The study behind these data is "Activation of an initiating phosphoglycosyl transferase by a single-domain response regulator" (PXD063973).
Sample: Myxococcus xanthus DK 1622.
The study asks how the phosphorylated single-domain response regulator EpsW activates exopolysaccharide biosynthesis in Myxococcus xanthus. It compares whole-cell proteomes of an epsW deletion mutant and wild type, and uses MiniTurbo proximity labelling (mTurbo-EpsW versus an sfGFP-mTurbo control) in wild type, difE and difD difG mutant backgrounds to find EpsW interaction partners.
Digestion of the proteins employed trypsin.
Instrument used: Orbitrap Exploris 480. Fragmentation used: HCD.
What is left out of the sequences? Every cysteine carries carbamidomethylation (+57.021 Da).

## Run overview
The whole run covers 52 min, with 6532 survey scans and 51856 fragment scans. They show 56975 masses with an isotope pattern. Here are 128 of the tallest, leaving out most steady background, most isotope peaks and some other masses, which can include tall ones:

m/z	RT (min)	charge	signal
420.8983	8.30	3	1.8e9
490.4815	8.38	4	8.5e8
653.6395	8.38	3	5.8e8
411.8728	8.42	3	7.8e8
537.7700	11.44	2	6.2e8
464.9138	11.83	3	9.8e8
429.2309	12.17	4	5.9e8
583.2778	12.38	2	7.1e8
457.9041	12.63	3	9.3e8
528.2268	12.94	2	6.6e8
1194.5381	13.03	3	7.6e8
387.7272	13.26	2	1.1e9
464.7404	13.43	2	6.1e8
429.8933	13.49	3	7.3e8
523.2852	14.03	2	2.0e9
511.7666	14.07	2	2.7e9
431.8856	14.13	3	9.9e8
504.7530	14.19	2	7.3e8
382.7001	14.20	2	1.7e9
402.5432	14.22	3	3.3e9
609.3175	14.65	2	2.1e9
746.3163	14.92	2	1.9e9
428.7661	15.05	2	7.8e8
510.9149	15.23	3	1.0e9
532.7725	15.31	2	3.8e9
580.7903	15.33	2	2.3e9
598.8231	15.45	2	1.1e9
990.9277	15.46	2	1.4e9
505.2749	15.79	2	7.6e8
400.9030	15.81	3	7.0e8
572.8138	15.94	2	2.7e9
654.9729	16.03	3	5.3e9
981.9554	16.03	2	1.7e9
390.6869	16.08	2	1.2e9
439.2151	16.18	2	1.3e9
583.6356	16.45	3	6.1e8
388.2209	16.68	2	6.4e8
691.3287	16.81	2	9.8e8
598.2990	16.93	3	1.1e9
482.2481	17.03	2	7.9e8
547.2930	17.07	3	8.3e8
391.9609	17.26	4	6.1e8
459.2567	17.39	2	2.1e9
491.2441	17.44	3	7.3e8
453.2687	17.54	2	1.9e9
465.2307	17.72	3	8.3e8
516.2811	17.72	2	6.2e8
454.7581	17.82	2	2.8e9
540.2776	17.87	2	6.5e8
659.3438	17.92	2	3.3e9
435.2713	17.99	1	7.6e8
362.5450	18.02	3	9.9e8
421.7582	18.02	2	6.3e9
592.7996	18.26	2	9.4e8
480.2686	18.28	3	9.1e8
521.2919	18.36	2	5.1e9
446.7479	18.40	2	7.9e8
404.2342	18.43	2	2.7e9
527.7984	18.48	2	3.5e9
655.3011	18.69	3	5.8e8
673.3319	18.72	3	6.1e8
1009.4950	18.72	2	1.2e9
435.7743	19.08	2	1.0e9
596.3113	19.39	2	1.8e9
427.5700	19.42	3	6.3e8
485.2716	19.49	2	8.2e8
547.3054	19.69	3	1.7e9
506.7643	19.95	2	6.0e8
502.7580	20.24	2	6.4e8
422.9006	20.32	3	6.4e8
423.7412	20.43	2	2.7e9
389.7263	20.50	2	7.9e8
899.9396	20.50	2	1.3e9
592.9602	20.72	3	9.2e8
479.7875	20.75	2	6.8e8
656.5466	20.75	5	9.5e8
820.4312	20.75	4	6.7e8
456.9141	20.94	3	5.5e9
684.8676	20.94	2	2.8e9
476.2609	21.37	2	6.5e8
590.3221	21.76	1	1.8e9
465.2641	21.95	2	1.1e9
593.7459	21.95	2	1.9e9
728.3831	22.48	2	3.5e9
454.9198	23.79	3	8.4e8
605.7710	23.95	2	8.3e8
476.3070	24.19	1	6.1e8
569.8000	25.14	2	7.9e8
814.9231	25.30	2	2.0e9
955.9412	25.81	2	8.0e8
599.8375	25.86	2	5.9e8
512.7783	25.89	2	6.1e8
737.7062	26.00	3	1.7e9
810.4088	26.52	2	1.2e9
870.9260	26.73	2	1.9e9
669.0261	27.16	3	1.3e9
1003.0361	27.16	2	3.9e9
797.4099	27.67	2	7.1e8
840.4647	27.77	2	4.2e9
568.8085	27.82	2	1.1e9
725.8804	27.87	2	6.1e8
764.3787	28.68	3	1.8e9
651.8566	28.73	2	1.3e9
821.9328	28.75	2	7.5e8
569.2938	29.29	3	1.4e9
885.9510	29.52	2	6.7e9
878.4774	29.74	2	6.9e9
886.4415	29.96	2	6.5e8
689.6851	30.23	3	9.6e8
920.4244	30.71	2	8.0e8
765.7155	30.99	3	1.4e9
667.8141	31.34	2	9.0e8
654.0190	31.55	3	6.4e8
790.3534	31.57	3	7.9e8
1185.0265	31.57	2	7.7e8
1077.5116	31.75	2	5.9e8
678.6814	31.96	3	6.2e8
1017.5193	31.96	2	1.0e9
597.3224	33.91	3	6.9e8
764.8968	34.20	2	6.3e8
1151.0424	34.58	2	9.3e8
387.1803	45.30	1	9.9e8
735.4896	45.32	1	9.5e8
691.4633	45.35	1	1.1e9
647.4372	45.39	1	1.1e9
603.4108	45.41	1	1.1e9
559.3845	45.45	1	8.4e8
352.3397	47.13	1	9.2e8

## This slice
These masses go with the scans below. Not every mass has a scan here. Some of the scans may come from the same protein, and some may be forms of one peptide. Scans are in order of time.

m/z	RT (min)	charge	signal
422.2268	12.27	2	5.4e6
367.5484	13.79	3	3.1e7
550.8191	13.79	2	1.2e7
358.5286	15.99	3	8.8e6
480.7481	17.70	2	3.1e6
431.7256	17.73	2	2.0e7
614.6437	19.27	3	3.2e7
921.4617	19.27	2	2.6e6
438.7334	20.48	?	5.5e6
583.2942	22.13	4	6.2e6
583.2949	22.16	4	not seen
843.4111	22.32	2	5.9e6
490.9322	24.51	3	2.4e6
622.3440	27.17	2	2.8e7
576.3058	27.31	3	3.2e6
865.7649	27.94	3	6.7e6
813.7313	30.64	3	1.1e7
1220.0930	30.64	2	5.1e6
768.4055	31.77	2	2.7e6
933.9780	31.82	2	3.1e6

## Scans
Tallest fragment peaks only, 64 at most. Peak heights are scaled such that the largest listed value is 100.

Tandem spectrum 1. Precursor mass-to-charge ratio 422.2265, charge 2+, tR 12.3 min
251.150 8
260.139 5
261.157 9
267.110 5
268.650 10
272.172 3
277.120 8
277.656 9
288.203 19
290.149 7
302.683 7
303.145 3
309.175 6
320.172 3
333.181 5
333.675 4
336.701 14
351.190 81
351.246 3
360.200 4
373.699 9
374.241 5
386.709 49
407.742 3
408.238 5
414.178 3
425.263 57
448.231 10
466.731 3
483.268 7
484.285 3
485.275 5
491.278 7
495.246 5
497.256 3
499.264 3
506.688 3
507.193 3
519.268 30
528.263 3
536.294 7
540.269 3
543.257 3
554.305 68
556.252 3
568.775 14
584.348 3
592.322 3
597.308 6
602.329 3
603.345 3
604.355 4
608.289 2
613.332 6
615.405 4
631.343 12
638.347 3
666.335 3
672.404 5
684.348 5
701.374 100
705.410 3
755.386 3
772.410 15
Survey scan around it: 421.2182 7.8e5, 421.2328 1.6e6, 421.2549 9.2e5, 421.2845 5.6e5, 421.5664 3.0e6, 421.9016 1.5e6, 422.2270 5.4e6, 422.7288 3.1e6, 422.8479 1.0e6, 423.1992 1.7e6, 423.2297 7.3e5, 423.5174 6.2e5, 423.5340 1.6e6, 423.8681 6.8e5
Best hit: AAFEHLR, 99%
Source protein: Oxidoreductase, short chain dehydrogenase/reductase family (MXAN_5838, Q1D048)
Matched peaks:
251.150 8 internal HL
260.139 5 unknown
261.157 9 unknown
267.110 5 internal EH
268.650 10 y4-H2O^2
272.172 3 unknown
277.120 8 internal FE
277.656 9 y4^2
288.203 19 y2
290.149 7 b3
302.683 7 unknown
303.145 3 unknown
309.175 6 unknown
320.172 3 unknown
333.181 5 unknown
333.675 4 unknown
336.701 14 unknown
351.190 81 y5^2
351.246 3 unknown
360.200 4 unknown
373.699 9 unknown
374.241 5 unknown
386.709 49 y6^2
407.742 3 unknown
408.238 5 y3-NH3
414.178 3 internal FEH
425.263 57 y3
448.231 10 unknown
466.731 3 unknown
483.268 7 unknown
484.285 3 unknown
485.275 5 unknown
491.278 7 unknown
495.246 5 unknown
497.256 3 unknown
499.264 3 unknown
506.688 3 unknown
507.193 3 unknown
519.268 30 unknown
528.263 3 unknown
536.294 7 y4-H2O
540.269 3 unknown
543.257 3 unknown
554.305 68 y4
556.252 3 b5
568.775 14 unknown
584.348 3 unknown
592.322 3 unknown
597.308 6 unknown
602.329 3 unknown
603.345 3 unknown
604.355 4 unknown
608.289 2 unknown
613.332 6 unknown
615.405 4 unknown
631.343 12 unknown
638.347 3 unknown
666.335 3 unknown
672.404 5 unknown
684.348 5 y5-NH3
701.374 100 y5
705.410 3 unknown
755.386 3 y6-NH3
772.410 15 y6

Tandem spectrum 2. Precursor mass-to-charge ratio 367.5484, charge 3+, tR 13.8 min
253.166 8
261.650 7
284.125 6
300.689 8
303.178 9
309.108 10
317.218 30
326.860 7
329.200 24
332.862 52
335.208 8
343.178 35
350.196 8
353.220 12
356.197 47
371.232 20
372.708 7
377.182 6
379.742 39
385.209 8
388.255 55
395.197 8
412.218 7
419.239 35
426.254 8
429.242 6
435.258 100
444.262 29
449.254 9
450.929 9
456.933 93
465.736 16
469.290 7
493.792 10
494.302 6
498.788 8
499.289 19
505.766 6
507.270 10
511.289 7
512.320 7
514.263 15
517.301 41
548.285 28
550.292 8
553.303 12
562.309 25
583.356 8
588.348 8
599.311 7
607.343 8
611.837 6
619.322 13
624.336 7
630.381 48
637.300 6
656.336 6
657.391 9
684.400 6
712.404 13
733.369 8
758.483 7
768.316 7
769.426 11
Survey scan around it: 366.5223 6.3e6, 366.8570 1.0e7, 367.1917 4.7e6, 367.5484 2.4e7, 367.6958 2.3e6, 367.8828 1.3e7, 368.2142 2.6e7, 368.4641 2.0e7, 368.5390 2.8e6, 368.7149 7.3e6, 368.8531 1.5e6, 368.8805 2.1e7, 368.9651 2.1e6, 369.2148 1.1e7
Best hit: NVEKLEAAVK, 99%
Source protein: Oxidoreductase, short chain dehydrogenase/reductase family (MXAN_5838, Q1D048)
Matched peaks:
253.166 8 unknown
261.650 7 unknown
284.125 6 unknown
300.689 8 unknown
303.178 9 unknown
309.108 10 unknown
317.218 30 y3
326.860 7 unknown
329.200 24 unknown
332.862 52 unknown
335.208 8 unknown
343.178 35 unknown
350.196 8 unknown
353.220 12 unknown
356.197 47 unknown
371.232 20 y4-NH3
372.708 7 unknown
377.182 6 unknown
379.742 39 y7^2
385.209 8 internal LEAA
388.255 55 y4
395.197 8 unknown
412.218 7 unknown
419.239 35 unknown
426.254 8 unknown
429.242 6 unknown
435.258 100 y8-H2O^2
444.262 29 y8^2
449.254 9 unknown
450.929 9 unknown
456.933 93 unknown
465.736 16 unknown
469.290 7 unknown
493.792 10 y9^2
494.302 6 unknown
498.788 8 unknown
499.289 19 y5-H2O
505.766 6 unknown
507.270 10 unknown
511.289 7 unknown
512.320 7 unknown
514.263 15 unknown
517.301 41 y5
548.285 28 unknown
550.292 8 unknown
553.303 12 unknown
562.309 25 unknown
583.356 8 unknown
588.348 8 unknown
599.311 7 unknown
607.343 8 unknown
611.837 6 unknown
619.322 13 unknown
624.336 7 unknown
630.381 48 y6
637.300 6 unknown
656.336 6 unknown
657.391 9 unknown
684.400 6 unknown
712.404 13 unknown
733.369 8 unknown
758.483 7 y7
768.316 7 unknown
769.426 11 unknown

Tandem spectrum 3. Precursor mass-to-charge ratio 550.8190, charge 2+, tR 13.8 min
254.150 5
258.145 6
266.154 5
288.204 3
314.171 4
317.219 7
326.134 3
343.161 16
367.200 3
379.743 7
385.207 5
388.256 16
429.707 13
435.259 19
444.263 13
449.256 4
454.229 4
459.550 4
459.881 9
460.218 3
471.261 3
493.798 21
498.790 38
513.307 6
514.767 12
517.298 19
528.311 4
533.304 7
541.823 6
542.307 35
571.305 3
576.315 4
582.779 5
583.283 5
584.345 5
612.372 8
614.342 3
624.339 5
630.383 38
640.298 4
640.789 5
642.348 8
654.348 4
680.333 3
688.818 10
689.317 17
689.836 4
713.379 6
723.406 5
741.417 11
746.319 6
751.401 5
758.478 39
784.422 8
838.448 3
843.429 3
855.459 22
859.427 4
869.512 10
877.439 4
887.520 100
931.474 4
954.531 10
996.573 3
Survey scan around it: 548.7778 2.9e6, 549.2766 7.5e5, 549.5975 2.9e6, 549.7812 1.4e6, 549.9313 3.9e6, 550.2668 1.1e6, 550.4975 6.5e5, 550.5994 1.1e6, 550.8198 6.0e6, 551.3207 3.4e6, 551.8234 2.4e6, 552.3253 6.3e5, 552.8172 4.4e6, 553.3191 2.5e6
The same neutral mass as scan 2, at another charge and at about the same time. Recurring here: scan 2's y3, y4, y5, y6, y7, y7^2, y8^2 and y9^2.
Best hit: NVEKLEAAVK, 99%
Source protein: Oxidoreductase, short chain dehydrogenase/reductase family (MXAN_5838, Q1D048)
Matched peaks:
254.150 5 unknown
258.145 6 internal EK
266.154 5 unknown
288.204 3 unknown
314.171 4 internal LEA
317.219 7 y3
326.134 3 b3-NH3
343.161 16 b3
367.200 3 unknown
379.743 7 y7^2
385.207 5 internal LEAA
388.256 16 y4
429.707 13 unknown
435.259 19 y8-H2O^2
444.263 13 y8^2
449.256 4 unknown
454.229 4 b4-NH3
459.550 4 unknown
459.881 9 unknown
460.218 3 unknown
471.261 3 b4
493.798 21 y9^2
498.790 38 unknown
513.307 6 unknown
514.767 12 unknown
517.298 19 y5
528.311 4 unknown
533.304 7 unknown
541.823 6 unknown
542.307 35 precursor-NH3^2
571.305 3 unknown
576.315 4 unknown
582.779 5 unknown
583.283 5 unknown
584.345 5 b5
612.372 8 y6-H2O
614.342 3 unknown
624.339 5 unknown
630.383 38 y6
640.298 4 unknown
640.789 5 unknown
642.348 8 unknown
654.348 4 unknown
680.333 3 unknown
688.818 10 unknown
689.317 17 unknown
689.836 4 unknown
713.379 6 b6
723.406 5 unknown
741.417 11 unknown
746.319 6 unknown
751.401 5 unknown
758.478 39 y7
784.422 8 b7
838.448 3 unknown
843.429 3 unknown
855.459 22 b8
859.427 4 unknown
869.512 10 y8-H2O
877.439 4 unknown
887.520 100 y8
931.474 4 unknown
954.531 10 b9
996.573 3 unknown

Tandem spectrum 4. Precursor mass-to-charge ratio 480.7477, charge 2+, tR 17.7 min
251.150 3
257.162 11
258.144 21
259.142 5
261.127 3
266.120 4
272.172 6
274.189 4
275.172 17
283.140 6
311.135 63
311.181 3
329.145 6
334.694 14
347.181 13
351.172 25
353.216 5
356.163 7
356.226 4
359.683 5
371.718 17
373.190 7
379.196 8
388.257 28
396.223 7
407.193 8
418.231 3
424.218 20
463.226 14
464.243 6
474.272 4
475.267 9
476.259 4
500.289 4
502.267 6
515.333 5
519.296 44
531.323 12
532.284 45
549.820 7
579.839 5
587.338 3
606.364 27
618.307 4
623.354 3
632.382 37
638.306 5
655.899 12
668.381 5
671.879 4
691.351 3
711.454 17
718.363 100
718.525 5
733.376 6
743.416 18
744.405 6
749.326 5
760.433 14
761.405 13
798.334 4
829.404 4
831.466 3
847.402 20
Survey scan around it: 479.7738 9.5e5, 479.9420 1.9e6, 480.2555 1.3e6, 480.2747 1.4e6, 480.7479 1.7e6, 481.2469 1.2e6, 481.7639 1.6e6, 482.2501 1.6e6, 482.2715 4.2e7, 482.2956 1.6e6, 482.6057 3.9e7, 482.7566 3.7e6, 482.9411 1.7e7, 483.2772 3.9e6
Best hit: IEWGGSGVR, 99%
Source protein: Oxidoreductase, short chain dehydrogenase/reductase family (MXAN_5838, Q1D048)
Matched peaks:
251.150 3 unknown
257.162 11 y2-NH3
258.144 21 unknown
259.142 5 unknown
261.127 3 unknown
266.120 4 unknown
272.172 6 unknown
274.189 4 y2
275.172 17 unknown
283.140 6 unknown
311.135 63 unknown
311.181 3 unknown
329.145 6 unknown
334.694 14 unknown
347.181 13 unknown
351.172 25 y7-NH3^2
353.216 5 unknown
356.163 7 unknown
356.226 4 unknown
359.683 5 y7^2
371.718 17 unknown
373.190 7 unknown
379.196 8 unknown
388.257 28 unknown
396.223 7 unknown
407.193 8 unknown
418.231 3 unknown
424.218 20 unknown
463.226 14 unknown
464.243 6 unknown
474.272 4 unknown
475.267 9 y5
476.259 4 unknown
500.289 4 unknown
502.267 6 unknown
515.333 5 unknown
519.296 44 unknown
531.323 12 unknown
532.284 45 y6
549.820 7 unknown
579.839 5 unknown
587.338 3 unknown
606.364 27 unknown
618.307 4 unknown
623.354 3 unknown
632.382 37 unknown
638.306 5 unknown
655.899 12 unknown
668.381 5 unknown
671.879 4 unknown
691.351 3 unknown
711.454 17 unknown
718.363 100 y7
718.525 5 unknown
733.376 6 unknown
743.416 18 unknown
744.405 6 unknown
749.326 5 unknown
760.433 14 unknown
761.405 13 unknown
798.334 4 unknown
829.404 4 y8-H2O
831.466 3 unknown
847.402 20 y8

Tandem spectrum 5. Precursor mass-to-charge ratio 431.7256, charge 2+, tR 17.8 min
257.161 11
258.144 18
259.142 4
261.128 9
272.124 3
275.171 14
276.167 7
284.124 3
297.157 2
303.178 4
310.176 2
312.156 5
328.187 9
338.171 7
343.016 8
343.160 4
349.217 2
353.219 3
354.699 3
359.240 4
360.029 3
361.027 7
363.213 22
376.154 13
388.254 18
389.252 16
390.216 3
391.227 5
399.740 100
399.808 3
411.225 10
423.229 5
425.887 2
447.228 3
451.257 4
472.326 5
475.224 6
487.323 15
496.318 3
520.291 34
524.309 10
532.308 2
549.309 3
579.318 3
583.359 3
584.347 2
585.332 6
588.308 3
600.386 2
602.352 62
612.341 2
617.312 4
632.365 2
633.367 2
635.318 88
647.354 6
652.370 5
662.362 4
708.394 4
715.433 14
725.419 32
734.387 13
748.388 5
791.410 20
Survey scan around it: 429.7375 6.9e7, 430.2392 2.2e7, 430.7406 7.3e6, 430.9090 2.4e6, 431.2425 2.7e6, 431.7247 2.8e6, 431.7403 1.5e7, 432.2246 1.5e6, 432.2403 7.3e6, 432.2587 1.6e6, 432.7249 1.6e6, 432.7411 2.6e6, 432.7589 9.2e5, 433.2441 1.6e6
Best hit: AGVDMLTR, 99%
Source protein: Oxidoreductase, short chain dehydrogenase/reductase family (MXAN_5838, Q1D048)
Matched peaks:
257.161 11 unknown
258.144 18 unknown
259.142 4 y2-NH3
261.128 9 unknown
272.124 3 internal GVD
275.171 14 unknown
276.167 7 y2
284.124 3 unknown
297.157 2 unknown
303.178 4 unknown
310.176 2 unknown
312.156 5 unknown
328.187 9 unknown
338.171 7 unknown
343.016 8 unknown
343.160 4 b4
349.217 2 unknown
353.219 3 unknown
354.699 3 unknown
359.240 4 unknown
360.029 3 unknown
361.027 7 unknown
363.213 22 unknown
376.154 13 unknown
388.254 18 unknown
389.252 16 y3
390.216 3 unknown
391.227 5 unknown
399.740 100 unknown
399.808 3 unknown
411.225 10 unknown
423.229 5 unknown
425.887 2 unknown
447.228 3 unknown
451.257 4 unknown
472.326 5 unknown
475.224 6 unknown
487.323 15 unknown
496.318 3 unknown
520.291 34 y4
524.309 10 unknown
532.308 2 unknown
549.309 3 unknown
579.318 3 unknown
583.359 3 unknown
584.347 2 unknown
585.332 6 unknown
588.308 3 unknown
600.386 2 unknown
602.352 62 unknown
612.341 2 unknown
617.312 4 y5-H2O
632.365 2 unknown
633.367 2 unknown
635.318 88 y5
647.354 6 unknown
652.370 5 unknown
662.362 4 unknown
708.394 4 unknown
715.433 14 unknown
725.419 32 unknown
734.387 13 y6
748.388 5 unknown
791.410 20 y7
Apparently also in the isolation window: M[+15.9949]IDVLQK, 2+, precursor 431.74. Ions: b2 261.128, y2 275.171, b3 376.154, y3 388.254, b4 475.224, y4 487.323, b5 588.308, y5 602.352, y6 715.433

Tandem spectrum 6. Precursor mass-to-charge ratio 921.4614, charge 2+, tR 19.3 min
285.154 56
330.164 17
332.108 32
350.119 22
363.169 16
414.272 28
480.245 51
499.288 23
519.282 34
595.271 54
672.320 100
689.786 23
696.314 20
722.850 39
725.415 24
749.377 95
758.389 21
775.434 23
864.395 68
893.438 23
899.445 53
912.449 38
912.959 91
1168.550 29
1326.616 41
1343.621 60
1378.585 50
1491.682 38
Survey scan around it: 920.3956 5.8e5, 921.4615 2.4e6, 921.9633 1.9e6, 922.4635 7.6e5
Best hit: VNAITPGPIDDTEGMRR, 90%
Source protein: Oxidoreductase, short chain dehydrogenase/reductase family (MXAN_5838, Q1D048)
Matched peaks:
285.154 56 b3
330.164 17 unknown
332.108 32 internal DDT
350.119 22 unknown
363.169 16 unknown
414.272 28 unknown
480.245 51 internal PGPID
499.288 23 b5
519.282 34 y4
595.271 54 internal PGPIDD
672.320 100 y12^2
689.786 23 unknown
696.314 20 unknown
722.850 39 y13^2
725.415 24 unknown
749.377 95 y6
758.389 21 unknown
775.434 23 unknown
864.395 68 y7
893.438 23 unknown
899.445 53 unknown
912.449 38 precursor-H2O^2
912.959 91 precursor-NH3^2
1168.550 29 unknown
1326.616 41 y12-NH3
1343.621 60 y12
1378.585 50 unknown
1491.682 38 unknown

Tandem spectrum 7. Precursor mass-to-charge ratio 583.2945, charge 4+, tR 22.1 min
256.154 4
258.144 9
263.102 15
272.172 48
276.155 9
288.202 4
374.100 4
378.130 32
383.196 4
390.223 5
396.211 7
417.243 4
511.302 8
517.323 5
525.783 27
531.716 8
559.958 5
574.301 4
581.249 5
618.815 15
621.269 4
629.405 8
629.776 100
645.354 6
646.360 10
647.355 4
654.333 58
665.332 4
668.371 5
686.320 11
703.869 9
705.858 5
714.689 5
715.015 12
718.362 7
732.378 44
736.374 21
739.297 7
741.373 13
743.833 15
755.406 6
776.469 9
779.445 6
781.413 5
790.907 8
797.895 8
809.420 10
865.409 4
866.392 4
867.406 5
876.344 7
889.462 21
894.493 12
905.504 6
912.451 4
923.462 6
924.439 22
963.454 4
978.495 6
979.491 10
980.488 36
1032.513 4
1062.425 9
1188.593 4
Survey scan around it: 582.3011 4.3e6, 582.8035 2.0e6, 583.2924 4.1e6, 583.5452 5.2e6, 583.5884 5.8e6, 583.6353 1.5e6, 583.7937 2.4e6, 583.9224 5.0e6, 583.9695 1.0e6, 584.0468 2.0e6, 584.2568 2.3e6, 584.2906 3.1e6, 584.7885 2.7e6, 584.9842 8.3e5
Best hit: GLQAHGTAMGVAADVRDYAAVEK, 90%
Source protein: Oxidoreductase, short chain dehydrogenase/reductase family (MXAN_5838, Q1D048)
Matched peaks:
256.154 4 unknown
258.144 9 y2-H2O
263.102 15 unknown
272.172 48 unknown
276.155 9 y2
288.202 4 unknown
374.100 4 unknown
378.130 32 unknown
383.196 4 unknown
390.223 5 unknown
396.211 7 unknown
417.243 4 unknown
511.302 8 unknown
517.323 5 unknown
525.783 27 y9^2
531.716 8 unknown
559.958 5 unknown
574.301 4 unknown
581.249 5 unknown
618.815 15 y11^2
621.269 4 unknown
629.405 8 unknown
629.776 100 unknown
645.354 6 unknown
646.360 10 unknown
647.355 4 unknown
654.333 58 y12^2
665.332 4 b7
668.371 5 unknown
686.320 11 unknown
703.869 9 y13^2
705.858 5 unknown
714.689 5 unknown
715.015 12 unknown
718.362 7 b8-H2O
732.378 44 y14^2
736.374 21 b8
739.297 7 unknown
741.373 13 unknown
743.833 15 unknown
755.406 6 unknown
776.469 9 unknown
779.445 6 unknown
781.413 5 unknown
790.907 8 unknown
797.895 8 y15^2
809.420 10 unknown
865.409 4 unknown
866.392 4 unknown
867.406 5 b9
876.344 7 unknown
889.462 21 unknown
894.493 12 unknown
905.504 6 unknown
912.451 4 y18^2
923.462 6 unknown
924.439 22 b10
963.454 4 unknown
978.495 6 unknown
979.491 10 unknown
980.488 36 unknown
1032.513 4 unknown
1062.425 9 unknown
1188.593 4 unknown

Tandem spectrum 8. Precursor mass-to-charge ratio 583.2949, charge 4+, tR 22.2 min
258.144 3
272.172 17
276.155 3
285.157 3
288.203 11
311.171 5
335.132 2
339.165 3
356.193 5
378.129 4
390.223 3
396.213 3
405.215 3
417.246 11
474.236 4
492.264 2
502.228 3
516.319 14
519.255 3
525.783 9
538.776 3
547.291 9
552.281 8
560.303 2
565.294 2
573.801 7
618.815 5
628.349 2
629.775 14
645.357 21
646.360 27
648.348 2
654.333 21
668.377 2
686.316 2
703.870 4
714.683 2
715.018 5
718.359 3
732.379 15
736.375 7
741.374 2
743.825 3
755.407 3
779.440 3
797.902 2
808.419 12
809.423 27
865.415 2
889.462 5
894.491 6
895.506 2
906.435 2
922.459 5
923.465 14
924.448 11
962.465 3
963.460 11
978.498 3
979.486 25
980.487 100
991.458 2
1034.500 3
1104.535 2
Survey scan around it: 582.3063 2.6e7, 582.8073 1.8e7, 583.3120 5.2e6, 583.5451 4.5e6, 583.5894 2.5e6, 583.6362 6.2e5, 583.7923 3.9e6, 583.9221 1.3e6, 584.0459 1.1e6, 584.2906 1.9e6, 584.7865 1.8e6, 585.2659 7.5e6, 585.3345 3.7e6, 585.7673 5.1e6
Same precursor as scan 7 and at about the same time. The peaks in common include that scan's b10, y2, y9^2, y11^2, y12^2, y13^2, y14^2 and y15^2.
Best hit: GLQAHGTAMGVAADVRDYAAVEK, 90%
Source protein: Oxidoreductase, short chain dehydrogenase/reductase family (MXAN_5838, Q1D048)
Matched peaks:
258.144 3 y2-H2O
272.172 17 unknown
276.155 3 y2
285.157 3 unknown
288.203 11 unknown
311.171 5 unknown
335.132 2 unknown
339.165 3 unknown
356.193 5 unknown
378.129 4 unknown
390.223 3 unknown
396.213 3 unknown
405.215 3 unknown
417.246 11 unknown
474.236 4 unknown
492.264 2 unknown
502.228 3 unknown
516.319 14 unknown
519.255 3 unknown
525.783 9 y9^2
538.776 3 b12-H2O^2
547.291 9 unknown
552.281 8 unknown
560.303 2 unknown
565.294 2 unknown
573.801 7 unknown
618.815 5 y11^2
628.349 2 unknown
629.775 14 unknown
645.357 21 unknown
646.360 27 unknown
648.348 2 unknown
654.333 21 y12^2
668.377 2 unknown
686.316 2 unknown
703.870 4 y13^2
714.683 2 unknown
715.018 5 unknown
718.359 3 b8-H2O
732.379 15 y14^2
736.375 7 b8
741.374 2 unknown
743.825 3 unknown
755.407 3 unknown
779.440 3 unknown
797.902 2 y15^2
808.419 12 unknown
809.423 27 unknown
865.415 2 unknown
889.462 5 unknown
894.491 6 unknown
895.506 2 unknown
906.435 2 b10-H2O
922.459 5 unknown
923.465 14 unknown
924.448 11 b10
962.465 3 unknown
963.460 11 unknown
978.498 3 unknown
979.486 25 unknown
980.487 100 unknown
991.458 2 unknown
1034.500 3 unknown
1104.535 2 unknown
Apparently also in the isolation window: ALGNYEVELR, 2+, precursor 582.31. Ions: y2 288.203, b4 356.193, y3 417.246, b5 519.255, y5 645.357, y6 808.419, y7 922.459, y8 979.486

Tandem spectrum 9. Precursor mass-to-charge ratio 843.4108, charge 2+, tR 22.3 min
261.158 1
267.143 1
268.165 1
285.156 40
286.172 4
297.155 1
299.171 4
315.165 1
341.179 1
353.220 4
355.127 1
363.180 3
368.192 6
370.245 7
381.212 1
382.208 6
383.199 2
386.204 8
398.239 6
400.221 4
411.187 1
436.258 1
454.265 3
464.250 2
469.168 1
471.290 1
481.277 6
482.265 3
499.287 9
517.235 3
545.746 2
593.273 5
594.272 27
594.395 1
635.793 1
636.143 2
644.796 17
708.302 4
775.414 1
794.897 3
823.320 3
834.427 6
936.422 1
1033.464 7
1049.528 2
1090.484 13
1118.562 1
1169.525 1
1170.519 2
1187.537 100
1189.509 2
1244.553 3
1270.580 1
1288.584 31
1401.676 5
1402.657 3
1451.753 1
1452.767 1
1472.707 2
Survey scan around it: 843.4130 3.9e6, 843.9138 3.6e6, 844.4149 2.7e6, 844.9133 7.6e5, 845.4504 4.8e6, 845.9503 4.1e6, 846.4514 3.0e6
Against scan 6, this peptide measures about 156.10 Da lighter. The peaks in common include scan 6's b3 and b5. Moved by the same mass, divided by the ion's charge: that scan's y4 to 363.180 (y3 here), y6 to 593.273 (y5 here), y7 to 708.302 (y6 here), y12 to 1187.537 (y11 here), y12^2 to 594.272 (y11^2 here).
Best hit: VNAITPGPIDDTEGMR, 99%
Source protein: Oxidoreductase, short chain dehydrogenase/reductase family (MXAN_5838, Q1D048)
Matched peaks:
261.158 1 unknown
267.143 1 b3-H2O
268.165 1 internal GPI
285.156 40 b3
286.172 4 unknown
297.155 1 unknown
299.171 4 internal NAI
315.165 1 unknown
341.179 1 unknown
353.220 4 unknown
355.127 1 unknown
363.180 3 y3
368.192 6 unknown
370.245 7 a4
381.212 1 b4-NH3
382.208 6 unknown
383.199 2 unknown
386.204 8 unknown
398.239 6 b4
400.221 4 internal NAIT
411.187 1 unknown
436.258 1 unknown
454.265 3 unknown
464.250 2 unknown
469.168 1 unknown
471.290 1 a5
481.277 6 b5-H2O
482.265 3 b5-NH3
499.287 9 b5
517.235 3 y9^2
545.746 2 y10^2
593.273 5 y5
594.272 27 y11^2
594.395 1 unknown
635.793 1 y12-H2O^2
636.143 2 unknown
644.796 17 y12^2
708.302 4 y6
775.414 1 unknown
794.897 3 unknown
823.320 3 y7
834.427 6 unknown
936.422 1 unknown
1033.464 7 y9
1049.528 2 unknown
1090.484 13 y10
1118.562 1 unknown
1169.525 1 y11-H2O
1170.519 2 y11-NH3
1187.537 100 y11
1189.509 2 unknown
1244.553 3 unknown
1270.580 1 y12-H2O
1288.584 31 y12
1401.676 5 y13
1402.657 3 unknown
1451.753 1 unknown
1452.767 1 unknown
1472.707 2 y14

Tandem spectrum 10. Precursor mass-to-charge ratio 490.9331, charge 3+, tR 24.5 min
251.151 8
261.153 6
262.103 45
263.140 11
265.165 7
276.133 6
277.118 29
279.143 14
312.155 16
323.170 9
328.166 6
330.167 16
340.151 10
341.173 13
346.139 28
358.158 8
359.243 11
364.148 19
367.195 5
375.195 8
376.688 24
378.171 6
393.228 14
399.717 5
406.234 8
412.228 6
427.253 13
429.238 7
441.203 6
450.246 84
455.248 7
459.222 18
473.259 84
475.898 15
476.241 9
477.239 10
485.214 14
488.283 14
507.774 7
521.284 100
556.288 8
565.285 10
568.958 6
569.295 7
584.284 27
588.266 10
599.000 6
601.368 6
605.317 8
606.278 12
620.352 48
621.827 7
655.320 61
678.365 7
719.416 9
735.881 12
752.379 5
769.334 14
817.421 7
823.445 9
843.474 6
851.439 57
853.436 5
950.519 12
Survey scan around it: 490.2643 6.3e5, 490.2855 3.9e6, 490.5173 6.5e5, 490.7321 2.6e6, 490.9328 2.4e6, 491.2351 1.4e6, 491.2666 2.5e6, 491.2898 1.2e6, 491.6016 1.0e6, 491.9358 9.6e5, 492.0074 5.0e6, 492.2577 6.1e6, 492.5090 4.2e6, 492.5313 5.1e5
Best hit: AFEHVAPVVAGFAR, 99%
Source protein: 3'(2'),5-bisphosphonucleoside 3'(2')-phosphohydrolase (MXAN_2369, Q1D9T4)
Matched peaks:
251.151 8 unknown
261.153 6 unknown
262.103 45 unknown
263.140 11 unknown
265.165 7 unknown
276.133 6 internal AGF
277.118 29 internal FE
279.143 14 unknown
312.155 16 unknown
323.170 9 unknown
328.166 6 b6^2
330.167 16 unknown
340.151 10 unknown
341.173 13 unknown
346.139 28 unknown
358.158 8 unknown
359.243 11 unknown
364.148 19 unknown
367.195 5 unknown
375.195 8 unknown
376.688 24 b7^2
378.171 6 unknown
393.228 14 y3
399.717 5 unknown
406.234 8 unknown
412.228 6 unknown
427.253 13 unknown
429.238 7 unknown
441.203 6 unknown
450.246 84 y4
455.248 7 unknown
459.222 18 unknown
473.259 84 unknown
475.898 15 unknown
476.241 9 unknown
477.239 10 unknown
485.214 14 b4
488.283 14 unknown
507.774 7 unknown
521.284 100 y5
556.288 8 a5
565.285 10 unknown
568.958 6 unknown
569.295 7 unknown
584.284 27 b5
588.266 10 unknown
599.000 6 unknown
601.368 6 unknown
605.317 8 unknown
606.278 12 unknown
620.352 48 y6
621.827 7 unknown
655.320 61 b6
678.365 7 unknown
719.416 9 y7
735.881 12 unknown
752.379 5 b7
769.334 14 unknown
817.421 7 unknown
823.445 9 a8
843.474 6 unknown
851.439 57 b8
853.436 5 unknown
950.519 12 b9

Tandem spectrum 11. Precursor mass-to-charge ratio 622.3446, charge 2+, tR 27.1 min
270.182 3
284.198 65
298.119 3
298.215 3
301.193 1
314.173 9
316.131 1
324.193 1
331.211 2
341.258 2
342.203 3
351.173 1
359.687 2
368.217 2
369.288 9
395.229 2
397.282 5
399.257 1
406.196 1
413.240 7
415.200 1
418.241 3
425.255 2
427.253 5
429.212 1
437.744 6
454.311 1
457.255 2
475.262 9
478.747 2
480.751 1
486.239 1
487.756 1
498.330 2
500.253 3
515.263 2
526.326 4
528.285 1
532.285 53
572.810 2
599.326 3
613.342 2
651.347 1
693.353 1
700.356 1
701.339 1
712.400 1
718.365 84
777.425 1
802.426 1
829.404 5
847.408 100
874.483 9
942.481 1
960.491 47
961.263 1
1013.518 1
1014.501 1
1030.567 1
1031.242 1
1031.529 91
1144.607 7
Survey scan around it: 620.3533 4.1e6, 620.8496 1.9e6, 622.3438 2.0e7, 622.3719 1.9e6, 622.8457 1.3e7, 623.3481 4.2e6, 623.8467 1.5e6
Relative to scan 4, the neutral mass is about 283.19 Da heavier. Recurring here: scan 4's y5, y6, y7, y7^2 and y8.
Best hit: VLAIEWGGSGVR, 99%
Source protein: Oxidoreductase, short chain dehydrogenase/reductase family (MXAN_5838, Q1D048)
Matched peaks:
270.182 3 unknown
284.198 65 b3
298.119 3 internal EW-H2O
298.215 3 internal LAI
301.193 1 unknown
314.173 9 internal AIE
316.131 1 internal EW
324.193 1 unknown
331.211 2 y3
341.258 2 unknown
342.203 3 unknown
351.173 1 y7-NH3^2
359.687 2 y7^2
368.217 2 unknown
369.288 9 a4
395.229 2 unknown
397.282 5 b4
399.257 1 unknown
406.196 1 unknown
413.240 7 unknown
415.200 1 y8-H2O^2
418.241 3 y4
425.255 2 unknown
427.253 5 internal LAIE
429.212 1 internal IEW
437.744 6 unknown
454.311 1 unknown
457.255 2 y5-H2O
475.262 9 y5
478.747 2 unknown
480.751 1 y9^2
486.239 1 internal IEWG
487.756 1 unknown
498.330 2 a5
500.253 3 internal AIEW
515.263 2 y6-NH3
526.326 4 b5
528.285 1 unknown
532.285 53 y6
572.810 2 y11^2
599.326 3 unknown
613.342 2 precursor-H2O^2
651.347 1 unknown
693.353 1 unknown
700.356 1 y7-H2O
701.339 1 y7-NH3
712.400 1 b6
718.365 84 y7
777.425 1 unknown
802.426 1 unknown
829.404 5 y8-H2O
847.408 100 y8
874.483 9 unknown
942.481 1 y9-H2O
960.491 47 y9
961.263 1 unknown
1013.518 1 y10-H2O
1014.501 1 y10-NH3
1030.567 1 unknown
1031.242 1 unknown
1031.529 91 y10
1144.607 7 y11

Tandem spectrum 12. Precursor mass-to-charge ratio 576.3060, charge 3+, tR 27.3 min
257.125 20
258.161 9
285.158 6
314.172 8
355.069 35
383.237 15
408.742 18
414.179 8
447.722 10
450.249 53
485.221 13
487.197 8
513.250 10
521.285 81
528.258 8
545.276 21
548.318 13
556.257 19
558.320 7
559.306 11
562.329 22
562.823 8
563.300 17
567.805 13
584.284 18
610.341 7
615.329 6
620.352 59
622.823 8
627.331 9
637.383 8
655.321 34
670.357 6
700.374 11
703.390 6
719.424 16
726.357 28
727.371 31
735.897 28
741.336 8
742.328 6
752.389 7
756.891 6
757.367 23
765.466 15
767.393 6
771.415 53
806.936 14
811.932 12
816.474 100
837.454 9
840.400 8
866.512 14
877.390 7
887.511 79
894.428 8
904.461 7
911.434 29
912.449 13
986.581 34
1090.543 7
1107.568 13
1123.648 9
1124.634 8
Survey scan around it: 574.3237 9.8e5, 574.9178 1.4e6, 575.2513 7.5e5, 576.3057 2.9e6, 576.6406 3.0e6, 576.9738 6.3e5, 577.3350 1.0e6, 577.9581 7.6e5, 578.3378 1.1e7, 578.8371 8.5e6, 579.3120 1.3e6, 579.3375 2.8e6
Compared with scan 10, the neutral mass is about 256.12 Da heavier. Shared peaks include that scan's y4, y5, y6 and y7. Moved by the same mass: scan 10's b4 to 741.336 (b7 here), b5 to 840.400 (b8 here), b6 to 911.434 (b9 here), b8 to 1107.568 (b11 here).
Best hit: NAAAFEHVAPVVAGFAR, 99%
Source protein: 3'(2'),5-bisphosphonucleoside 3'(2')-phosphohydrolase (MXAN_2369, Q1D9T4)
Matched peaks:
257.125 20 b3
258.161 9 unknown
285.158 6 unknown
314.172 8 unknown
355.069 35 unknown
383.237 15 unknown
408.742 18 y8^2
414.179 8 internal FEH
447.722 10 unknown
450.249 53 y4
485.221 13 unknown
487.197 8 unknown
513.250 10 internal FEHV
521.285 81 y5
528.258 8 unknown
545.276 21 b11-H2O^2
548.318 13 unknown
556.257 19 unknown
558.320 7 unknown
559.306 11 unknown
562.329 22 y11^2
562.823 8 unknown
563.300 17 unknown
567.805 13 unknown
584.284 18 unknown
610.341 7 unknown
615.329 6 unknown
620.352 59 y6
622.823 8 unknown
627.331 9 unknown
637.383 8 unknown
655.321 34 unknown
670.357 6 unknown
700.374 11 y13^2
703.390 6 unknown
719.424 16 y7
726.357 28 unknown
727.371 31 unknown
735.897 28 y14^2
741.336 8 b7
742.328 6 unknown
752.389 7 unknown
756.891 6 unknown
757.367 23 unknown
765.466 15 unknown
767.393 6 unknown
771.415 53 y15^2
806.936 14 y16^2
811.932 12 unknown
816.474 100 y8
837.454 9 unknown
840.400 8 b8
866.512 14 unknown
877.390 7 unknown
887.511 79 y9
894.428 8 unknown
904.461 7 unknown
911.434 29 b9
912.449 13 unknown
986.581 34 y10
1090.543 7 b11-NH3
1107.568 13 b11
1123.648 9 y11
1124.634 8 unknown

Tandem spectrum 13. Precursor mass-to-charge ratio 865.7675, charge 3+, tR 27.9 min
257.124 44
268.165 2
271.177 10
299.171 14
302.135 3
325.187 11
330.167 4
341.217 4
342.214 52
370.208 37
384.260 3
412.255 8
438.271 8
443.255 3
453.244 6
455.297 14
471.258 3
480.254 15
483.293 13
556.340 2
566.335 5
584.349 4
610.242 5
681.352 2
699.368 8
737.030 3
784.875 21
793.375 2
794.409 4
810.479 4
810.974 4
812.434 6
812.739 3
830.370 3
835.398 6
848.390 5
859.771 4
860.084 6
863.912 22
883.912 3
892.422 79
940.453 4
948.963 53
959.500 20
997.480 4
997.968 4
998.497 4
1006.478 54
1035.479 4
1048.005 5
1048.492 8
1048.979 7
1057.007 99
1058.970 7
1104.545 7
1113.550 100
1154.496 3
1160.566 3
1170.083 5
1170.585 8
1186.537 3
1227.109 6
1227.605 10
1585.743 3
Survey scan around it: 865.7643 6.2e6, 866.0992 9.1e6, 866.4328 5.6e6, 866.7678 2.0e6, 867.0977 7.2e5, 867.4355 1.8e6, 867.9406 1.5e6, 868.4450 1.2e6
Best hit: AAGGILTDLGGTPYAYDGSELQNRR, 90%
Source protein: 3'(2'),5-bisphosphonucleoside 3'(2')-phosphohydrolase (MXAN_2369, Q1D9T4)
Matched peaks:
257.124 44 b4
268.165 2 unknown
271.177 10 unknown
299.171 14 internal AGGI
302.135 3 unknown
325.187 11 unknown
330.167 4 internal LTD
341.217 4 internal GGIL
342.214 52 a5
370.208 37 b5
384.260 3 unknown
412.255 8 unknown
438.271 8 unknown
443.255 3 unknown
453.244 6 unknown
455.297 14 a6
471.258 3 unknown
480.254 15 y8^2
483.293 13 b6
556.340 2 unknown
566.335 5 b7-H2O
584.349 4 unknown
610.242 5 unknown
681.352 2 b8-H2O
699.368 8 b8
737.030 3 unknown
784.875 21 y13^2
793.375 2 unknown
794.409 4 unknown
810.479 4 unknown
810.974 4 unknown
812.434 6 unknown
812.739 3 unknown
830.370 3 unknown
835.398 6 y14^2
848.390 5 unknown
859.771 4 precursor-H2O^3
860.084 6 precursor-NH3^3
863.912 22 y15^2
883.912 3 y16-NH3^2
892.422 79 y16^2
940.453 4 y17-NH3^2
948.963 53 y17^2
959.500 20 y8
997.480 4 y18-H2O^2
997.968 4 y18-NH3^2
998.497 4 unknown
1006.478 54 y18^2
1035.479 4 unknown
1048.005 5 y19-H2O^2
1048.492 8 y19-NH3^2
1048.979 7 unknown
1057.007 99 y19^2
1058.970 7 unknown
1104.545 7 y20-H2O^2
1113.550 100 y20^2
1154.496 3 unknown
1160.566 3 unknown
1170.083 5 y21^2
1170.585 8 y21^2 iso1
1186.537 3 unknown
1227.109 6 y23^2
1227.605 10 y23^2 iso1
1585.743 3 unknown

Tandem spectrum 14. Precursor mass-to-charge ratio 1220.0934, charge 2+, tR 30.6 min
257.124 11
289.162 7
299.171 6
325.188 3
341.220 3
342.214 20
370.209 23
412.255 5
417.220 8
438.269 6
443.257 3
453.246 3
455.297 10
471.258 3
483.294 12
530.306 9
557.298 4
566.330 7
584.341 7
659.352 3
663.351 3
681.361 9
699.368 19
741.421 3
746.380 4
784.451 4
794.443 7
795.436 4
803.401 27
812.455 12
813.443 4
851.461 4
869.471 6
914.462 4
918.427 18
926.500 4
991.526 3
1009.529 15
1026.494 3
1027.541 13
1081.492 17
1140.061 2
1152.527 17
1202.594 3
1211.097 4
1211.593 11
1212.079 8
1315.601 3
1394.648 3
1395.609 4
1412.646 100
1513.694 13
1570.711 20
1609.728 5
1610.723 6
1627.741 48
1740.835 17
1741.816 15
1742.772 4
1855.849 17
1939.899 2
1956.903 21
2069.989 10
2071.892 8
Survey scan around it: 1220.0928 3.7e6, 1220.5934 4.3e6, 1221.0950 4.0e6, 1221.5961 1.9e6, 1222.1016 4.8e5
Against scan 13, this peptide measures about 156.11 Da lighter. Shared peaks include that scan's b4, b5, b6 and b8. Shifted by that mass: that scan's y8 to 803.401 (y7 here).
Best hit: AAGGILTDLGGTPYAYDGSELQNR, 99%
Source protein: 3'(2'),5-bisphosphonucleoside 3'(2')-phosphohydrolase (MXAN_2369, Q1D9T4)
Matched peaks:
257.124 11 b4
289.162 7 y2
299.171 6 internal AGGI
325.188 3 unknown
341.220 3 internal GGIL
342.214 20 a5
370.209 23 b5
412.255 5 unknown
417.220 8 y3
438.269 6 unknown
443.257 3 unknown
453.246 3 unknown
455.297 10 a6
471.258 3 unknown
483.294 12 b6
530.306 9 y4
557.298 4 unknown
566.330 7 b7-H2O
584.341 7 b7
659.352 3 y5
663.351 3 unknown
681.361 9 b8-H2O
699.368 19 b8
741.421 3 unknown
746.380 4 y6
784.451 4 unknown
794.443 7 b9-H2O
795.436 4 unknown
803.401 27 y7
812.455 12 b9
813.443 4 unknown
851.461 4 b10-H2O
869.471 6 b10
914.462 4 unknown
918.427 18 y8
926.500 4 b11
991.526 3 unknown
1009.529 15 b12-H2O
1026.494 3 y19-H2O^2
1027.541 13 b12
1081.492 17 y9
1140.061 2 y22-H2O^2
1152.527 17 y10
1202.594 3 unknown
1211.097 4 precursor-H2O^2
1211.593 11 precursor-NH3^2
1212.079 8 unknown
1315.601 3 y11
1394.648 3 y12-H2O
1395.609 4 y12-NH3
1412.646 100 y12
1513.694 13 y13
1570.711 20 y14
1609.728 5 y15-H2O
1610.723 6 y15-NH3
1627.741 48 y15
1740.835 17 y16
1741.816 15 unknown
1742.772 4 unknown
1855.849 17 y17
1939.899 2 unknown
1956.903 21 y18
2069.989 10 y19
2071.892 8 unknown

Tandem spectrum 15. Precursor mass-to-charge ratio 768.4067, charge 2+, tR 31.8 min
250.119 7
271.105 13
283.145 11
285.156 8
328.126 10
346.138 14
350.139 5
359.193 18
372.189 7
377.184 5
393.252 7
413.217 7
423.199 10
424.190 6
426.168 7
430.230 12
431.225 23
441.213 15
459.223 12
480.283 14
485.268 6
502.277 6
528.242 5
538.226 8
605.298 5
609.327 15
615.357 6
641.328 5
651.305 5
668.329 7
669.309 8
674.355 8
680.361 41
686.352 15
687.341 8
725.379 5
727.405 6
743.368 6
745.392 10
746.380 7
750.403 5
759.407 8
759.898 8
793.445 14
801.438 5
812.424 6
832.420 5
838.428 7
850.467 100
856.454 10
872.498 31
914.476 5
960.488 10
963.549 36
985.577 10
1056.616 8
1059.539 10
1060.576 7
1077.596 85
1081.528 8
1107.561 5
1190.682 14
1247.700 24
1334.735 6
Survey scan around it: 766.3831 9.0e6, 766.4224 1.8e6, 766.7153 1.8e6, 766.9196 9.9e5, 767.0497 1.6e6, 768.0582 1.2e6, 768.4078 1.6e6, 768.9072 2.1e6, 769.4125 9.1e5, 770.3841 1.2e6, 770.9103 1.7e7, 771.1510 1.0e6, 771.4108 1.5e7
Best hit: GGSSGINLGIAESFVK, 99%
Source protein: Oxidoreductase, short chain dehydrogenase/reductase family (MXAN_5838, Q1D048)
Matched peaks:
250.119 7 unknown
271.105 13 b4-H2O
283.145 11 unknown
285.156 8 internal GIN
328.126 10 b5-H2O
346.138 14 b5
350.139 5 unknown
359.193 18 unknown
372.189 7 internal SGIN
377.184 5 unknown
393.252 7 y3
413.217 7 unknown
423.199 10 unknown
424.190 6 unknown
426.168 7 unknown
430.230 12 unknown
431.225 23 a6
441.213 15 b6-H2O
459.223 12 b6
480.283 14 y4
485.268 6 unknown
502.277 6 unknown
528.242 5 unknown
538.226 8 unknown
605.298 5 unknown
609.327 15 y5
615.357 6 y12-H2O^2
641.328 5 unknown
651.305 5 unknown
668.329 7 b8-H2O
669.309 8 unknown
674.355 8 unknown
680.361 41 y6
686.352 15 b8
687.341 8 unknown
725.379 5 unknown
727.405 6 unknown
743.368 6 b9
745.392 10 unknown
746.380 7 unknown
750.403 5 unknown
759.407 8 precursor-H2O^2
759.898 8 precursor-NH3^2
793.445 14 y7
801.438 5 unknown
812.424 6 unknown
832.420 5 unknown
838.428 7 unknown
850.467 100 y8
856.454 10 b10
872.498 31 unknown
914.476 5 unknown
960.488 10 unknown
963.549 36 y9
985.577 10 unknown
1056.616 8 unknown
1059.539 10 unknown
1060.576 7 y10-NH3
1077.596 85 y10
1081.528 8 unknown
1107.561 5 unknown
1190.682 14 y11
1247.700 24 y12
1334.735 6 y13

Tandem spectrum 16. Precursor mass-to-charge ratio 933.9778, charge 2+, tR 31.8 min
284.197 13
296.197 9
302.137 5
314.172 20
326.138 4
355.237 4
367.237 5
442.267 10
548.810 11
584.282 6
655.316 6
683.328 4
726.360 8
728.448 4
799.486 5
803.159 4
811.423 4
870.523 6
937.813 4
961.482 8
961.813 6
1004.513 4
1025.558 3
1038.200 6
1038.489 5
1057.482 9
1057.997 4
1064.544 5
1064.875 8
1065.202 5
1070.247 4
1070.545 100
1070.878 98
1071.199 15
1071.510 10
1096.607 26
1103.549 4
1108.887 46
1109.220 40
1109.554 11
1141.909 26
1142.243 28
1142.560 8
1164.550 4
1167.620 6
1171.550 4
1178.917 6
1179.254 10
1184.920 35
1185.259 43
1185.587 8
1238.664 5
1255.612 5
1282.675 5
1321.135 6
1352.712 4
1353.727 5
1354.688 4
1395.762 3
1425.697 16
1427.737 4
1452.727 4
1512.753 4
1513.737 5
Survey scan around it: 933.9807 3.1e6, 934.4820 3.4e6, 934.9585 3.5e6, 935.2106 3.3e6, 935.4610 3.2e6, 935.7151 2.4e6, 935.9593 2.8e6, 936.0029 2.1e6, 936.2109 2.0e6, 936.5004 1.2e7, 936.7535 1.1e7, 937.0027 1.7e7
Best hit: GLLACNAAAFEHVAPVVAG, 90%
Source protein: 3'(2'),5-bisphosphonucleoside 3'(2')-phosphohydrolase (MXAN_2369, Q1D9T4)
Matched peaks:
284.197 13 b3
296.197 9 unknown
302.137 5 unknown
314.172 20 unknown
326.138 4 unknown
355.237 4 b4
367.237 5 unknown
442.267 10 y5
548.810 11 unknown
584.282 6 unknown
655.316 6 unknown
683.328 4 b7-NH3
726.360 8 unknown
728.448 4 unknown
799.486 5 unknown
803.159 4 unknown
811.423 4 b16^2
870.523 6 unknown
937.813 4 unknown
961.482 8 unknown
961.813 6 unknown
1004.513 4 unknown
1025.558 3 y10
1038.200 6 unknown
1038.489 5 unknown
1057.482 9 unknown
1057.997 4 unknown
1064.544 5 unknown
1064.875 8 unknown
1065.202 5 unknown
1070.247 4 unknown
1070.545 100 unknown
1070.878 98 unknown
1071.199 15 unknown
1071.510 10 unknown
1096.607 26 y11
1103.549 4 unknown
1108.887 46 unknown
1109.220 40 unknown
1109.554 11 unknown
1141.909 26 unknown
1142.243 28 unknown
1142.560 8 unknown
1164.550 4 unknown
1167.620 6 y12
1171.550 4 unknown
1178.917 6 unknown
1179.254 10 unknown
1184.920 35 unknown
1185.259 43 unknown
1185.587 8 unknown
1238.664 5 y13
1255.612 5 b12
1282.675 5 unknown
1321.135 6 unknown
1352.712 4 y14
1353.727 5 y14 iso1
1354.688 4 b13
1395.762 3 unknown
1425.697 16 b14
1427.737 4 unknown
1452.727 4 unknown
1512.753 4 y15
1513.737 5 unknown

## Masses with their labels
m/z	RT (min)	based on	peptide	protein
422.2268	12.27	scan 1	AAFEHLR	Oxidoreductase, short chain dehydrogenase/reductase family (Q1D048)
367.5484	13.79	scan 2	NVEKLEAAVK	Oxidoreductase, short chain dehydrogenase/reductase family (Q1D048)
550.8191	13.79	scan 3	NVEKLEAAVK	Oxidoreductase, short chain dehydrogenase/reductase family (Q1D048)
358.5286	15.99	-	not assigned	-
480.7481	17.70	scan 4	IEWGGSGVR	Oxidoreductase, short chain dehydrogenase/reductase family (Q1D048)
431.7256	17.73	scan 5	AGVDMLTR	Oxidoreductase, short chain dehydrogenase/reductase family (Q1D048)
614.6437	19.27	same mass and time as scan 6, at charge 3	VNAITPGPIDDTEGMRR	Oxidoreductase, short chain dehydrogenase/reductase family (Q1D048)
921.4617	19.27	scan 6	VNAITPGPIDDTEGMRR	Oxidoreductase, short chain dehydrogenase/reductase family (Q1D048)
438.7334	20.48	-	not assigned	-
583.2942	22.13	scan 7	GLQAHGTAMGVAADVRDYAAVEK	Oxidoreductase, short chain dehydrogenase/reductase family (Q1D048)
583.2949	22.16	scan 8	GLQAHGTAMGVAADVRDYAAVEK	Oxidoreductase, short chain dehydrogenase/reductase family (Q1D048)
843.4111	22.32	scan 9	VNAITPGPIDDTEGMR	Oxidoreductase, short chain dehydrogenase/reductase family (Q1D048)
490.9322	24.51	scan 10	AFEHVAPVVAGFAR	3'(2'),5-bisphosphonucleoside 3'(2')-phosphohydrolase (Q1D9T4)
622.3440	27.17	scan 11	VLAIEWGGSGVR	Oxidoreductase, short chain dehydrogenase/reductase family (Q1D048)
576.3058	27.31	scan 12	NAAAFEHVAPVVAGFAR	3'(2'),5-bisphosphonucleoside 3'(2')-phosphohydrolase (Q1D9T4)
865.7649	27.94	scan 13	AAGGILTDLGGTPYAYDGSELQNRR	3'(2'),5-bisphosphonucleoside 3'(2')-phosphohydrolase (Q1D9T4)
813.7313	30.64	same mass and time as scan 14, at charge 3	AAGGILTDLGGTPYAYDGSELQNR	3'(2'),5-bisphosphonucleoside 3'(2')-phosphohydrolase (Q1D9T4)
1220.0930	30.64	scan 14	AAGGILTDLGGTPYAYDGSELQNR	3'(2'),5-bisphosphonucleoside 3'(2')-phosphohydrolase (Q1D9T4)
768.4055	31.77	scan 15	GGSSGINLGIAESFVK	Oxidoreductase, short chain dehydrogenase/reductase family (Q1D048)
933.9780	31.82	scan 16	GLLACNAAAFEHVAPVVAG	3'(2'),5-bisphosphonucleoside 3'(2')-phosphohydrolase (Q1D9T4)

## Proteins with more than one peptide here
- Scans 1, 2, 3, 4, 5, 6, 7, 8, 9, 11 and 15: 9 peptides of Oxidoreductase, short chain dehydrogenase/reductase family (MXAN_5838, Q1D048). These scans cover residues 20-35, 46-78, 130-136 and 165-201 of its 267 residues.
- Scans 10, 12, 13, 14 and 16: 5 peptides of 3'(2'),5-bisphosphonucleoside 3'(2')-phosphohydrolase (MXAN_2369, Q1D9T4). These scans cover residues 225-271 of its 277 residues.